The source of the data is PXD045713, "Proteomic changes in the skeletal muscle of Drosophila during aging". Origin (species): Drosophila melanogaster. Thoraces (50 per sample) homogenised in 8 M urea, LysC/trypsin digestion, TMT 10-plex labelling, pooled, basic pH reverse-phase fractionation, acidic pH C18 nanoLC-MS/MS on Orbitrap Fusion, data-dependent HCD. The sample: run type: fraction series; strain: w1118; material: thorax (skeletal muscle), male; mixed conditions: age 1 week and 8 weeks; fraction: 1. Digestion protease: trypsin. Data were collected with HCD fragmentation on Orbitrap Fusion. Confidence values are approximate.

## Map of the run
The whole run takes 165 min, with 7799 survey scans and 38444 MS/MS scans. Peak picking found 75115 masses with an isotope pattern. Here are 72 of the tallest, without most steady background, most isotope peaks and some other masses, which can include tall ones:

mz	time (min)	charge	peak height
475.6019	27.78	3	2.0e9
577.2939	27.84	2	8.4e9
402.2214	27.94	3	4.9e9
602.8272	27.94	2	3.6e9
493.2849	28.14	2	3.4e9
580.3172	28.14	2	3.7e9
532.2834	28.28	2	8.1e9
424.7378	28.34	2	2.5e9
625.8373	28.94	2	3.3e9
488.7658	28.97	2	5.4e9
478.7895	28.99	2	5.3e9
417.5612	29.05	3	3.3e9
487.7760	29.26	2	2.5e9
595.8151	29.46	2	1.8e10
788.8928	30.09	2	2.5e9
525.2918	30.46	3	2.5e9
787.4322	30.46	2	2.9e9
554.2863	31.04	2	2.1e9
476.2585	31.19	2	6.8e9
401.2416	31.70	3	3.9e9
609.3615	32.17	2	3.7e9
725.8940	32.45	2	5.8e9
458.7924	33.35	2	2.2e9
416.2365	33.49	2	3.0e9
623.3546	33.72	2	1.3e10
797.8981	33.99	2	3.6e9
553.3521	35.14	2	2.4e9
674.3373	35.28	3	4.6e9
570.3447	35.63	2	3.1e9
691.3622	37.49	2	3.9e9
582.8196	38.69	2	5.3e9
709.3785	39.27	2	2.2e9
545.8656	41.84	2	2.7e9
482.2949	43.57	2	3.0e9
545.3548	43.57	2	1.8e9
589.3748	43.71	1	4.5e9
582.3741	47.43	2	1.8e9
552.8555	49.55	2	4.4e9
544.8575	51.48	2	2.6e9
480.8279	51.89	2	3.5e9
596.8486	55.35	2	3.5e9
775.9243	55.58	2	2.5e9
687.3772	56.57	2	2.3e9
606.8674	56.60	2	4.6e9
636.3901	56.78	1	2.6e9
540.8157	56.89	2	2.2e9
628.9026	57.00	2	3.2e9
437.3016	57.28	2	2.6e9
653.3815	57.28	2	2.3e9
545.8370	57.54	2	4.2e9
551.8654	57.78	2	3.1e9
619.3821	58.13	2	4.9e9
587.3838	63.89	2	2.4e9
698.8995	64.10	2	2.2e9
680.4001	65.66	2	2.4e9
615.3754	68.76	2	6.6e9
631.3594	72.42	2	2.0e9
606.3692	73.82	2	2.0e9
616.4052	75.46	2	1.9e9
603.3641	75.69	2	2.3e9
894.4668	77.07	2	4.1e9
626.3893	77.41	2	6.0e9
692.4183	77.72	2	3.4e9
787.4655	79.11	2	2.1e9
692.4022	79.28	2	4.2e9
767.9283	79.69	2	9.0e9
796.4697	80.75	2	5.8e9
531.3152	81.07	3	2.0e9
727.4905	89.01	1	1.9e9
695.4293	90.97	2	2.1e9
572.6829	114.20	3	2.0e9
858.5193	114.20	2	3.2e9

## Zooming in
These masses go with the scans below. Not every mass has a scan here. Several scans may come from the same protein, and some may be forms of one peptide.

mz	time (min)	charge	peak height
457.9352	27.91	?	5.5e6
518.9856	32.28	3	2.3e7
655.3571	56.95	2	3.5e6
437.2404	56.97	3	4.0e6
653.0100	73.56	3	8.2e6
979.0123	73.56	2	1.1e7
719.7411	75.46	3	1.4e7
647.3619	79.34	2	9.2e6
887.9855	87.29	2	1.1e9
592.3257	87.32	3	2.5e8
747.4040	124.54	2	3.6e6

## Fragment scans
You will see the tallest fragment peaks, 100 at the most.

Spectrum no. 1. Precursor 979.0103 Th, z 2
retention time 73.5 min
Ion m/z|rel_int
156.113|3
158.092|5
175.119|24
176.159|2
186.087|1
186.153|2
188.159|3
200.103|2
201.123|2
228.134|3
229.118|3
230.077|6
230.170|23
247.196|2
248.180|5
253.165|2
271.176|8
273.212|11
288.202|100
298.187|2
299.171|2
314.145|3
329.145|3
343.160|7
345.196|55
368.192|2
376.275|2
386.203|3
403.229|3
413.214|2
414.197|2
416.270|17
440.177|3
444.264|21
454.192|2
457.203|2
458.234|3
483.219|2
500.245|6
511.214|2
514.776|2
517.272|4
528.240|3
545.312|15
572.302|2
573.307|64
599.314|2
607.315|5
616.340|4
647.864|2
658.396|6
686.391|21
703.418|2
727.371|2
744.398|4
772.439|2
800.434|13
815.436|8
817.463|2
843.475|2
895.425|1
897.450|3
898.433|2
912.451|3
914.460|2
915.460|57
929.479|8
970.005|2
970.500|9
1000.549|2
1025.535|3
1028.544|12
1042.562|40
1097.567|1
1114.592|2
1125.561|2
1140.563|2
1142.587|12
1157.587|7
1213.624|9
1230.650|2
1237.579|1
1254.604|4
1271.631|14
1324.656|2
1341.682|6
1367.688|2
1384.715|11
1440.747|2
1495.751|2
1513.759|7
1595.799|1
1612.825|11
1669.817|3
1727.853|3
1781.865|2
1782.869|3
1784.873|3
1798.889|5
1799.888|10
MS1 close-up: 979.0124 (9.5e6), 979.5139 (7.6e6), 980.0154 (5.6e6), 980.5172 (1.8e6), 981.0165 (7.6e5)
Fragment annotation: y1 +R 175.119; y2 +L 288.202; y3 +D 403.229; y4 +N 517.272; y5 +V 616.340; y6 +Q 744.398; y7 +A 815.436; y8 +N 929.479; y9 +L 1042.562; y10 +D 1157.587; y11 +N 1271.631; y12 +I 1384.715; y13 +E 1513.759; y14 +V 1612.825; b1 +[+229.1629]-D 345.196; b2 +V 444.264; b3 +E 573.307; b4 +I 686.391; b5 +N 800.434; b6 +D 915.460; b7 +L 1028.544; b8 +N 1142.587; b9 +A 1213.624; b10 +Q 1341.682; b11 +V 1440.747; b13 +ND 1669.817; y1-NH3 158.092; y2-NH3 271.176; y3-NH3 386.203; y4-NH3 500.245; y5-NH3 599.314; y6-NH3 727.371; y8-NH3 912.451; y9-NH3 1025.535; y10-NH3 1140.563; y11-NH3 1254.604; y12-NH3 1367.688; y13-H2O 1495.751; y14-NH3 1595.799; b6-H2O 897.450; b6-NH3 898.433; b8-NH3 1125.561; b10-NH3 1324.656; a2 416.270; a3 545.312; a4 658.396; a5 772.439; a7 1000.549; a8 1114.592; prec-H2O++ 970.005; prec-NH3++ 970.500; internal NA 186.087; internal AQ 200.103; internal VE-CO 201.123; internal IN 228.134; internal VE 229.118; internal ND 230.077; internal LNA 299.171; internal NAQ 314.145; internal VND 329.145; internal IND 343.160; internal NAQV 413.214; internal DLNA 414.197; internal NDLN 457.203; tag ion 230.170
Plausible peptides:
  [+229.1629]-DVEINDLNAQVNDLR [secure]

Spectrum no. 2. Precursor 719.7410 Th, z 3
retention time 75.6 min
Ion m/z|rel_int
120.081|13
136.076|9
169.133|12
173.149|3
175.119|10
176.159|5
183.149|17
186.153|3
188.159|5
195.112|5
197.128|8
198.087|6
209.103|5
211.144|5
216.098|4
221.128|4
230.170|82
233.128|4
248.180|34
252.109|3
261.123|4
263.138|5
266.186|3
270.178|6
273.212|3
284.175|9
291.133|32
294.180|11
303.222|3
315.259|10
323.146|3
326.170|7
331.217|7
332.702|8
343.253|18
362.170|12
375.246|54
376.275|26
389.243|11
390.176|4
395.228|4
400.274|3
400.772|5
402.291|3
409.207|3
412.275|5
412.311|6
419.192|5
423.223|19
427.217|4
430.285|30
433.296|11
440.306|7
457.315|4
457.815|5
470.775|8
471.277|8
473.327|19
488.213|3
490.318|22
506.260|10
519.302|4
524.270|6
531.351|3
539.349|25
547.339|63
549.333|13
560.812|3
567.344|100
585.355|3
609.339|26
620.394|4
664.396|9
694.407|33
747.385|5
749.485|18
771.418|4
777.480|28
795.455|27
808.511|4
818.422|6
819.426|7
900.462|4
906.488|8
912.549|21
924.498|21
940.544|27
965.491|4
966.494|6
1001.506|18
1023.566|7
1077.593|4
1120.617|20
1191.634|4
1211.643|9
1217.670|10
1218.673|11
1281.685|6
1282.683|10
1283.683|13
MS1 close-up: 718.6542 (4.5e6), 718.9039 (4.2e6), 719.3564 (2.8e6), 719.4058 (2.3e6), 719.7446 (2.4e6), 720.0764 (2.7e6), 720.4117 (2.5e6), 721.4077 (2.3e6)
Fragment annotation: y1 +K[+229.1629] 376.275; y2 +G 433.296; y3 +G 490.318; y4 +G 547.339; y5 +F 694.407; y6 +T 795.455; y7 +E 924.498; y8 +V 1023.566; y9 +P 1120.617; y9++ 560.812; y10 +P 1217.670; y10++ 609.339; b1 +[+229.1629]-I 343.253; b2 +S 430.285; b3 +H 567.344; b3++ 284.175; b4 +P 664.396; b4++ 332.702; b5 +I 777.480; b5++ 389.243; b6 +Y 940.544; b6++ 470.775; b7++ +P 519.302; y7-H2O 906.488; b2-H2O 412.275; b3-H2O 549.333; a1 315.259; a2 402.291; a3 539.349; a5 749.485; a6 912.549; internal PV-CO 169.133; internal PI-CO 183.149; internal PP 195.112; internal PV 197.128; internal PI 211.144; internal YP-CO 233.128; internal YP 261.123; internal PPV 294.180; internal PVE 326.170; internal PPVE 423.223; internal PVET 427.217; internal PPVET 524.270; imm. F 120.081; imm. Y 136.076; tag ion 230.170; b6++ M+1 471.277; y10 M+1 1218.673
Plausible peptides:
  [+229.1629]-ISHPIYPPVETFGGGK[+229.1629] [secure]

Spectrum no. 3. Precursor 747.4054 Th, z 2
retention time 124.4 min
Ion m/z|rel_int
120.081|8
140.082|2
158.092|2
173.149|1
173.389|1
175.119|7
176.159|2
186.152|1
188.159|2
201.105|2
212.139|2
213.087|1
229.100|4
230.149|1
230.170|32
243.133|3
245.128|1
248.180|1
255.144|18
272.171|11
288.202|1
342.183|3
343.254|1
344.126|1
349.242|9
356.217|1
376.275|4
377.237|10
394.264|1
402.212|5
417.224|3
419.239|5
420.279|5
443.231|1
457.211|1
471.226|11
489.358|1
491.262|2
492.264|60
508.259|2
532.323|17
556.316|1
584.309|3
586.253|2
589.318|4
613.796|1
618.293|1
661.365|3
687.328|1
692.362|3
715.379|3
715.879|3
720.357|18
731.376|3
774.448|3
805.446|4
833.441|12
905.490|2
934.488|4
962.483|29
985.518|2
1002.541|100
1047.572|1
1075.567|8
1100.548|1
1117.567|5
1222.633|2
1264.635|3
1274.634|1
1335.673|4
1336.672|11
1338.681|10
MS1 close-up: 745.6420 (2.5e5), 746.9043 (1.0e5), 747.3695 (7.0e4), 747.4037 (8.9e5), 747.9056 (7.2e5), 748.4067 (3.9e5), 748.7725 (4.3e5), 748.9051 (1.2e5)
Fragment annotation: y1 +R 175.119; y2 +P 272.171; y3 +F 419.239; y4 +I 532.323; y5 +E 661.365; y6 +I 774.448; y7 +M 905.490; y8 +P 1002.541; y9 +D 1117.567; b1 +[+229.1629]-F 377.237; b2 +D 492.264; b3 +P 589.318; b4 +M 720.357; b5 +I 833.441; b6 +E 962.483; b7 +I 1075.567; b8 +F 1222.633; y1-NH3 158.092; y2-NH3 255.144; y3-NH3 402.212; y8-NH3 985.518; y9-NH3 1100.548; a1 349.242; a4 692.362; a5 805.446; a6 934.488; a7 1047.572; internal PM-CO 201.105; internal DP 213.087; internal PM 229.100; internal IE 243.133; internal FP 245.128; internal PMI 342.183; internal DPM 344.126; internal IEI 356.217; internal DPMI 457.211; internal PMIE 471.226; internal PMIEI 584.309; internal PMIEIF 731.376; imm. F 120.081; tag ion 230.170
Plausible peptides:
  [+229.1629]-FDPMIEIFPR [secure]

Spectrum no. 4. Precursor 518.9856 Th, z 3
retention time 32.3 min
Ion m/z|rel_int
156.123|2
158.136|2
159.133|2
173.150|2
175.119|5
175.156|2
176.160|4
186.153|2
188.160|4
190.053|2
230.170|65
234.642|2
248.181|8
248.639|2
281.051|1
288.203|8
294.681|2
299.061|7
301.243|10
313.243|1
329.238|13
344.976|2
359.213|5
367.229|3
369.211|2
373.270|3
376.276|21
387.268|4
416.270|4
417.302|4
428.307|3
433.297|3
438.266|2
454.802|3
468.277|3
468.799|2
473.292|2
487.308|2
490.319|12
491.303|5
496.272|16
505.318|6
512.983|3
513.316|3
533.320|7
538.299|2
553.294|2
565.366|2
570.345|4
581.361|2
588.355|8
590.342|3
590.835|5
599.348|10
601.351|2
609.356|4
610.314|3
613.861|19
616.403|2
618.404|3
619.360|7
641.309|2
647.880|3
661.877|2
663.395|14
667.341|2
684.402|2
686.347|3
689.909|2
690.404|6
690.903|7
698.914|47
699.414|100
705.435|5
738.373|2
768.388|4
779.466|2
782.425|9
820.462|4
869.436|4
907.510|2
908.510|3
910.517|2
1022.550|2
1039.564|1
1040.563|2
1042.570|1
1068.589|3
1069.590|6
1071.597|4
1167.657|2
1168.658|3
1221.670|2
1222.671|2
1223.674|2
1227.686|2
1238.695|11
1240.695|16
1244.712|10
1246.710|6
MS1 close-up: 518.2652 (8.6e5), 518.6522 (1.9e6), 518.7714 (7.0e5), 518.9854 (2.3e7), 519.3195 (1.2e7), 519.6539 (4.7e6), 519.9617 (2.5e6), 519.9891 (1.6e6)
Fragment annotation: y1 +K[+229.1629] 376.276; y2 +N 490.319; y3 +E 619.360; y4 +Y 782.425; y5++ +K[+229.1629] 570.345; y6++ +S 613.861; b1 +[+229.1629]-V 329.238; b2 +S 416.270; b3++ +K[+229.1629] 387.268; b4++ +Y 468.799; b5++ +E 533.320; b6++ +N 590.342; y2-NH3 473.292; y3-H2O 601.351; a1 301.243; prec-H2O+++ 512.983; prec-NH3+++ 513.316; tag ion 230.170
Plausible peptides:
  [+229.1629]-VSK[+229.1629]YENK[+229.1629] [secure]

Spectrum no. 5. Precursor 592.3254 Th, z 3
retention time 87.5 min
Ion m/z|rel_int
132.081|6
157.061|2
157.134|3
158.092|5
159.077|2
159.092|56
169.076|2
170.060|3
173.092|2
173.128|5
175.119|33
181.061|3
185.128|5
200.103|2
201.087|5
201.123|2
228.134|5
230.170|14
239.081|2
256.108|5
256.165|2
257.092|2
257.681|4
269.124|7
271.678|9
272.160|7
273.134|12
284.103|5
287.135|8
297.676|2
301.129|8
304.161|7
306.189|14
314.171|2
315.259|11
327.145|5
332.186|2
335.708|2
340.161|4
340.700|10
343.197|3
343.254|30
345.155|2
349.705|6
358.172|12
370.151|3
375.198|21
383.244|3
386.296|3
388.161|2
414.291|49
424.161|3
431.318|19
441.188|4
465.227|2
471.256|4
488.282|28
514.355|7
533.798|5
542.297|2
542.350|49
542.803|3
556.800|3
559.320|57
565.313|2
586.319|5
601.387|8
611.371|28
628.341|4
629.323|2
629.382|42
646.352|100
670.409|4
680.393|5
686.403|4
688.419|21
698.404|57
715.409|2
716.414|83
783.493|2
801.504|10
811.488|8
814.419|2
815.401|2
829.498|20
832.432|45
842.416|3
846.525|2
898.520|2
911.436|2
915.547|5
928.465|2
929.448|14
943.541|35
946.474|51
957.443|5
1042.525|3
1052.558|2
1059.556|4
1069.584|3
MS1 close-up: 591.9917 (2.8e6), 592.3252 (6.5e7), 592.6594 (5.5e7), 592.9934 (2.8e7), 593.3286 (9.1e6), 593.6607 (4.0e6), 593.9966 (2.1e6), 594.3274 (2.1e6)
Fragment annotation: y1 +R 175.119; y2 +E 304.161; y3 +A 375.198; y4 +L 488.282; y5 +A 559.320; y6 +S 646.352; y7 +W 832.432; y8 +N 946.474; y9 +I 1059.556; b1 +[+229.1629]-I 343.254; b2 +A 414.291; b3 +Q 542.350; b4 +S 629.382; b5 +S 716.414; b6 +I 829.498; b7 +N 943.541; y1-NH3 158.092; y2-NH3 287.135; y3-NH3 358.172; y4-NH3 471.256; y5-NH3 542.297; y6-H2O 628.341; y6-NH3 629.323; y7-H2O 814.419; y7-NH3 815.401; y8-H2O 928.465; y8-NH3 929.448; y8-NH3++ 465.227; y9-NH3 1042.525; b4-H2O 611.371; b5-H2O 698.404; b6-H2O 811.488; a1 315.259; a2 386.296; a3 514.355; a4 601.387; a5 688.419; a6 801.504; a7 915.547; prec-H2O+++ 586.319; internal AL-CO 157.134; internal SA 159.077; internal AE-CO 173.092; internal SI-CO 173.128; internal AL 185.128; internal AQ 200.103; internal AE 201.087; internal SI 201.123; internal IN 228.134; internal ALA 256.165; internal SAL 272.160; internal NW-CO 273.134; internal NW 301.129; internal LAE 314.171; internal WSA-H2O 327.145; internal SALA 343.197; internal WSA 345.155; internal NWS-H2O 370.151; internal NWS 388.161; imm. W 159.092; tag ion 230.170
Plausible peptides:
  [+229.1629]-IAQSSINWSALAER [secure]

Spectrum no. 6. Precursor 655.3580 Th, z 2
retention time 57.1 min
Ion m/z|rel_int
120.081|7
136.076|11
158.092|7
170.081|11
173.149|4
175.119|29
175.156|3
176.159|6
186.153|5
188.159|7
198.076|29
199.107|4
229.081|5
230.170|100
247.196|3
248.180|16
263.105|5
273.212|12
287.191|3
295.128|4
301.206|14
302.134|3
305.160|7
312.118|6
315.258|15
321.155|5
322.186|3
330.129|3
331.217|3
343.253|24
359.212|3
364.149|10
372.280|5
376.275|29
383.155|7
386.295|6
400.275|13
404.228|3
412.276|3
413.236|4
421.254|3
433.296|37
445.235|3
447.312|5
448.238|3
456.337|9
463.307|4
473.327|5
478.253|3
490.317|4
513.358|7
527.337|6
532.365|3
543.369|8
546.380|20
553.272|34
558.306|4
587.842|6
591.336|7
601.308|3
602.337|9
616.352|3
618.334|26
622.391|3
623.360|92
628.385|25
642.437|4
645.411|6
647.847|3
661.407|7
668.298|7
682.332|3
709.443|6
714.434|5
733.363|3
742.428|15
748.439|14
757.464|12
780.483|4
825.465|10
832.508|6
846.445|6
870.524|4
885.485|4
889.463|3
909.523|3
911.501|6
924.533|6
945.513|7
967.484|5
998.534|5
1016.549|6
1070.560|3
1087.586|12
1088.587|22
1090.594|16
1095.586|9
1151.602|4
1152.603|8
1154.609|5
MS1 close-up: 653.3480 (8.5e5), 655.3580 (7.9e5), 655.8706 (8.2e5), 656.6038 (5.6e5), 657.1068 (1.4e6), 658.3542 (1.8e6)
Fragment annotation: y1 +R 175.119; y2 +F 322.186; y3 +V 421.254; y5 +NM[+15.9949] 682.332; b1 +[+229.1629]-A 301.206; b2 +V 400.275; b3 +I 513.358; b4 +D 628.385; b5 +N 742.428; b6 +M[+15.9949] 889.463; y1-NH3 158.092; y2-NH3 305.160; y3-NH3 404.228; y5-CH4SO 618.334; y6-CH4SO 733.363; y7-CH4SO 846.445; y8-CH4SO 945.513; b6-CH4SO 825.465; b7-CH4SO 924.533; a1 273.212; a2 372.280; a5 714.434; prec-CH4SO++ 623.360; imm. F 120.081; tag ion 230.170
Plausible peptides:
  [+229.1629]-AVIDNM[+15.9949]VFR [secure]

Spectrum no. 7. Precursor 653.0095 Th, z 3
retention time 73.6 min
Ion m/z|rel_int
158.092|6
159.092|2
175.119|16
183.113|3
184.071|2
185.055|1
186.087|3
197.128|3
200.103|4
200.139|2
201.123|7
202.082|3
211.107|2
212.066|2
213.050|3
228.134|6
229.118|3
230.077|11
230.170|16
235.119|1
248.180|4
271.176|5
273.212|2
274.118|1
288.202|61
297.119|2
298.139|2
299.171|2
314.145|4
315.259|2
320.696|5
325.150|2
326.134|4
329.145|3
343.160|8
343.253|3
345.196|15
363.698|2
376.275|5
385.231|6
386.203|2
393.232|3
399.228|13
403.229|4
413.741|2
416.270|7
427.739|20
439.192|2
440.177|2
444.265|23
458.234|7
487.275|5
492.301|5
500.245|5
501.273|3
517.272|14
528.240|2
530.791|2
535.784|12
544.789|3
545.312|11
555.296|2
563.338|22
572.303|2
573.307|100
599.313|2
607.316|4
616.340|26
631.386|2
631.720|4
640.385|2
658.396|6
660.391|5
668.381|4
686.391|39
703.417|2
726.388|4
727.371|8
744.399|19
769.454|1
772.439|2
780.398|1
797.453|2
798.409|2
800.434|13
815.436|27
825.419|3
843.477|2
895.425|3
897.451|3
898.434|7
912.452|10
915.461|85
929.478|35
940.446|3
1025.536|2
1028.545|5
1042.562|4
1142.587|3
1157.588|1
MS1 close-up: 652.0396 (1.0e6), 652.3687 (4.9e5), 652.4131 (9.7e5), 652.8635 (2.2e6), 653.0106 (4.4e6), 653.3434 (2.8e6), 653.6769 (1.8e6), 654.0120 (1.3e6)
Same neutral mass as scan 1, at another charge and at about the same time. Recurring here: that scan's y3, y4, y5, y6, y7, y8, y9 and y10.
Fragment annotation: y1 +R 175.119; y2 +L 288.202; y3 +D 403.229; y4 +N 517.272; y5 +V 616.340; y6 +Q 744.399; y7 +A 815.436; y8 +N 929.478; y9 +L 1042.562; y10 +D 1157.588; b1 +[+229.1629]-D 345.196; b2 +V 444.265; b3 +E 573.307; b4 +I 686.391; b5 +N 800.434; b6 +D 915.461; b7 +L 1028.545; b8 +N 1142.587; y1-NH3 158.092; y2-NH3 271.176; y3-NH3 386.203; y4-NH3 500.245; y5-NH3 599.313; y6-H2O 726.388; y6-NH3 727.371; y6-H2O++ 363.698; y7-NH3 798.409; y8-NH3 912.452; y9-NH3 1025.536; b3-H2O 555.296; b4-H2O 668.381; b6-H2O 897.451; b6-NH3 898.434; a2 416.270; a3 545.312; a4 658.396; a5 772.439; internal NA 186.087; internal AQ 200.103; internal IN-CO 200.139; internal VE-CO 201.123; internal ND-CO 202.082; internal VE-H2O 211.107; internal IN 228.134; internal VE 229.118; internal ND 230.077; internal LNA 299.171; internal NAQ 314.145; internal VND 329.145; internal IND 343.160; tag ion 230.170
Plausible peptides:
  [+229.1629]-DVEINDLNAQVNDLR [secure]

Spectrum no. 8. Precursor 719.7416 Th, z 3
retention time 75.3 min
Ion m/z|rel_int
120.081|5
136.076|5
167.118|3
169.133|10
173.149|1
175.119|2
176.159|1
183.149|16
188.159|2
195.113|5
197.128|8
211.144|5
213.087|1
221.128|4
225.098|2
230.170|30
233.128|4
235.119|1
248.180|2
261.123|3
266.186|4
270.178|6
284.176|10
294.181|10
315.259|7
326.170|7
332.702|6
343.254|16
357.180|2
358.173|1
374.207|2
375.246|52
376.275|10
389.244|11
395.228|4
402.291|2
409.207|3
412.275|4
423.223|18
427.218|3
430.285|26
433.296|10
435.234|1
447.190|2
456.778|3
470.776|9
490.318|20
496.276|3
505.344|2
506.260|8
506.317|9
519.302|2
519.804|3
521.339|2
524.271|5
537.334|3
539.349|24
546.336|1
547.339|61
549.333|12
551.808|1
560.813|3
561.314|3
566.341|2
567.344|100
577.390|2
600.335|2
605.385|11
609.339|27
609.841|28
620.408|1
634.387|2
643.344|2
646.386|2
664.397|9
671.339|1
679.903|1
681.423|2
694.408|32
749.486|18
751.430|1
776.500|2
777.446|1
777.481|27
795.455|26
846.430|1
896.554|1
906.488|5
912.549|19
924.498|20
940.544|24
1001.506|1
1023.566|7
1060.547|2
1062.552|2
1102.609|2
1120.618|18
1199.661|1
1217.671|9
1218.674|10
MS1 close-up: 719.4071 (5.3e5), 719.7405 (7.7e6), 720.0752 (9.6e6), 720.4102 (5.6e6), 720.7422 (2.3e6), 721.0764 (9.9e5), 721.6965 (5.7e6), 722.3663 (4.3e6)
The same precursor as scan 2 and at about the same time. Recurring here: that scan's y5, y6, y7, y8, y9, y9++, y10 and y10++.
Fragment annotation: y1 +K[+229.1629] 376.275; y2 +G 433.296; y3 +G 490.318; y4 +G 547.339; y5 +F 694.408; y6 +T 795.455; y7 +E 924.498; y8 +V 1023.566; y9 +P 1120.618; y9++ 560.813; y10 +P 1217.671; y10++ 609.339; b1 +[+229.1629]-I 343.254; b2 +S 430.285; b3 +H 567.344; b3++ 284.176; b4 +P 664.397; b4++ 332.702; b5 +I 777.481; b5++ 389.244; b6 +Y 940.544; b6++ 470.776; b7++ +P 519.302; y6-H2O 777.446; y7-H2O 906.488; y9-H2O 1102.609; y9-H2O++ 551.808; y10-H2O 1199.661; y10-H2O++ 600.335; b2-H2O 412.275; b3-H2O 549.333; b4-H2O 646.386; a1 315.259; a2 402.291; a3 539.349; a5 749.486; a6 912.549; internal PP-CO 167.118; internal PV-CO 169.133; internal PI-CO 183.149; internal PP 195.113; internal PV 197.128; internal PI 211.144; internal SH 225.098; internal YP-CO 233.128; internal HP 235.119; internal YP 261.123; internal PPV 294.181; internal PVE 326.170; internal YPP 358.173; internal PIY 374.207; internal PPVE 423.223; internal PVET 427.218; internal SHPI 435.234; internal PPVET 524.271; internal PPVETF 671.339; imm. F 120.081; imm. Y 136.076; tag ion 230.170; b7++ M+1 519.804; y9++ M+1 561.314; y10++ M+1 609.841; y10 M+1 1218.674
Plausible peptides:
  [+229.1629]-ISHPIYPPVETFGGGK[+229.1629] [secure]

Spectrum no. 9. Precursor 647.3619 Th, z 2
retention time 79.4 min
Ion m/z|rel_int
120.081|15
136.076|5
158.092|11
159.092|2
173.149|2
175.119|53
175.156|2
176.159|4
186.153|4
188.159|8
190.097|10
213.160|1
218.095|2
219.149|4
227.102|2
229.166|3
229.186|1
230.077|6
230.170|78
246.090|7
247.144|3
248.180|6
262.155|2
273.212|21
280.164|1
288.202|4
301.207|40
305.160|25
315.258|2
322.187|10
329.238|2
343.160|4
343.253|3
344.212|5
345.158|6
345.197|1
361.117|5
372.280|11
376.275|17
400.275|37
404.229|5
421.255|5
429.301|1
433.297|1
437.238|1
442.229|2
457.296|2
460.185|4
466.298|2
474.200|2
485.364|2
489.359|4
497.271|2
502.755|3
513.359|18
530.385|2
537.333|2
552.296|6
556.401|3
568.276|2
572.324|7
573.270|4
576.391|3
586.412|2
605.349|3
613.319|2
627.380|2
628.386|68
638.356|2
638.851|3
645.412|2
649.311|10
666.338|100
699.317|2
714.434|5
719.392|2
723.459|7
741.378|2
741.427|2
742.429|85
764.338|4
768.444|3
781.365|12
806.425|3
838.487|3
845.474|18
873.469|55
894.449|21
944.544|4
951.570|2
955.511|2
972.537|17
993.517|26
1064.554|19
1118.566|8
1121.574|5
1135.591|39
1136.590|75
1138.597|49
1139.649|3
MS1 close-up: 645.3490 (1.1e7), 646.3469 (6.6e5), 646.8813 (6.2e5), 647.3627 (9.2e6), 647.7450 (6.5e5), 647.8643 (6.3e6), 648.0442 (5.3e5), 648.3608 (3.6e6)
Relative to scan 6, this peptide measures about 15.99 Da lighter. Shared peaks include scan 6's b1, b2, b3, b4, b5, y1, y2 and y3. Moved by the same mass: scan 6's b6 to 873.469, y5 to 666.338.
Fragment annotation: y1 +R 175.119; y2 +F 322.187; y3 +V 421.255; y4 +M 552.296; y5 +N 666.338; y6 +D 781.365; y7 +I 894.449; y8 +V 993.517; b1 +[+229.1629]-A 301.207; b2 +V 400.275; b3 +I 513.359; b4 +D 628.386; b5 +N 742.429; b6 +M 873.469; b7 +V 972.537; y1-NH3 158.092; y2-NH3 305.160; y3-NH3 404.229; y5-NH3 649.311; y6-NH3 764.338; b7-NH3 955.511; a1 273.212; a2 372.280; a3 485.364; a5 714.434; a6 845.474; a7 944.544; prec-H2O++ 638.356; prec-NH3++ 638.851; internal VI 213.160; internal NM-CO 218.095; internal VF-CO 219.149; internal DN 230.077; internal NM 246.090; internal VF 247.144; internal IDN 343.160; internal NMV 345.158; internal DNM 361.117; internal VIDN 442.229; internal DNMV 460.185; internal IDNM 474.200; imm. F 120.081; tag ion 230.170
Plausible peptides:
  [+229.1629]-AVIDNMVFR [secure]

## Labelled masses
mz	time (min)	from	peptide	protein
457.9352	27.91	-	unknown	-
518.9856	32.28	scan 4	[+229.1629]-VSK[+229.1629]YENK[+229.1629]	wupA
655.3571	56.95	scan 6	[+229.1629]-AVIDNM[+15.9949]VFR	Inx3
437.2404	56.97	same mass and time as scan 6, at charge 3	[+229.1629]-AVIDNM[+15.9949]VFR	Inx3
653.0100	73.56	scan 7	[+229.1629]-DVEINDLNAQVNDLR	a variant or close relative of wupA
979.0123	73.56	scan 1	[+229.1629]-DVEINDLNAQVNDLR	a variant or close relative of wupA
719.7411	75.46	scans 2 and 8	[+229.1629]-ISHPIYPPVETFGGGK[+229.1629]	Inx3
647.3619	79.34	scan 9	[+229.1629]-AVIDNMVFR	Inx3
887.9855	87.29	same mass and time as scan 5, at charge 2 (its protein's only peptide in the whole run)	[+229.1629]-IAQSSINWSALAER	ATPsynD (rests on one peptide)
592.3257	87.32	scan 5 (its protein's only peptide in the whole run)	[+229.1629]-IAQSSINWSALAER	ATPsynD (rests on one peptide)
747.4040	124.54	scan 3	[+229.1629]-FDPMIEIFPR	Inx3

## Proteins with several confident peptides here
- Scans 1, 4 and 7: 2 peptides of Troponin I (wupA, P36188) or of its close relatives.
- Scans 2, 3, 6, 8 and 9: 3 peptides of Innexin inx3 (Inx3, Q9VAS7). These scans cover residues 23-31, 231-240 and 376-391 of its 395 residues.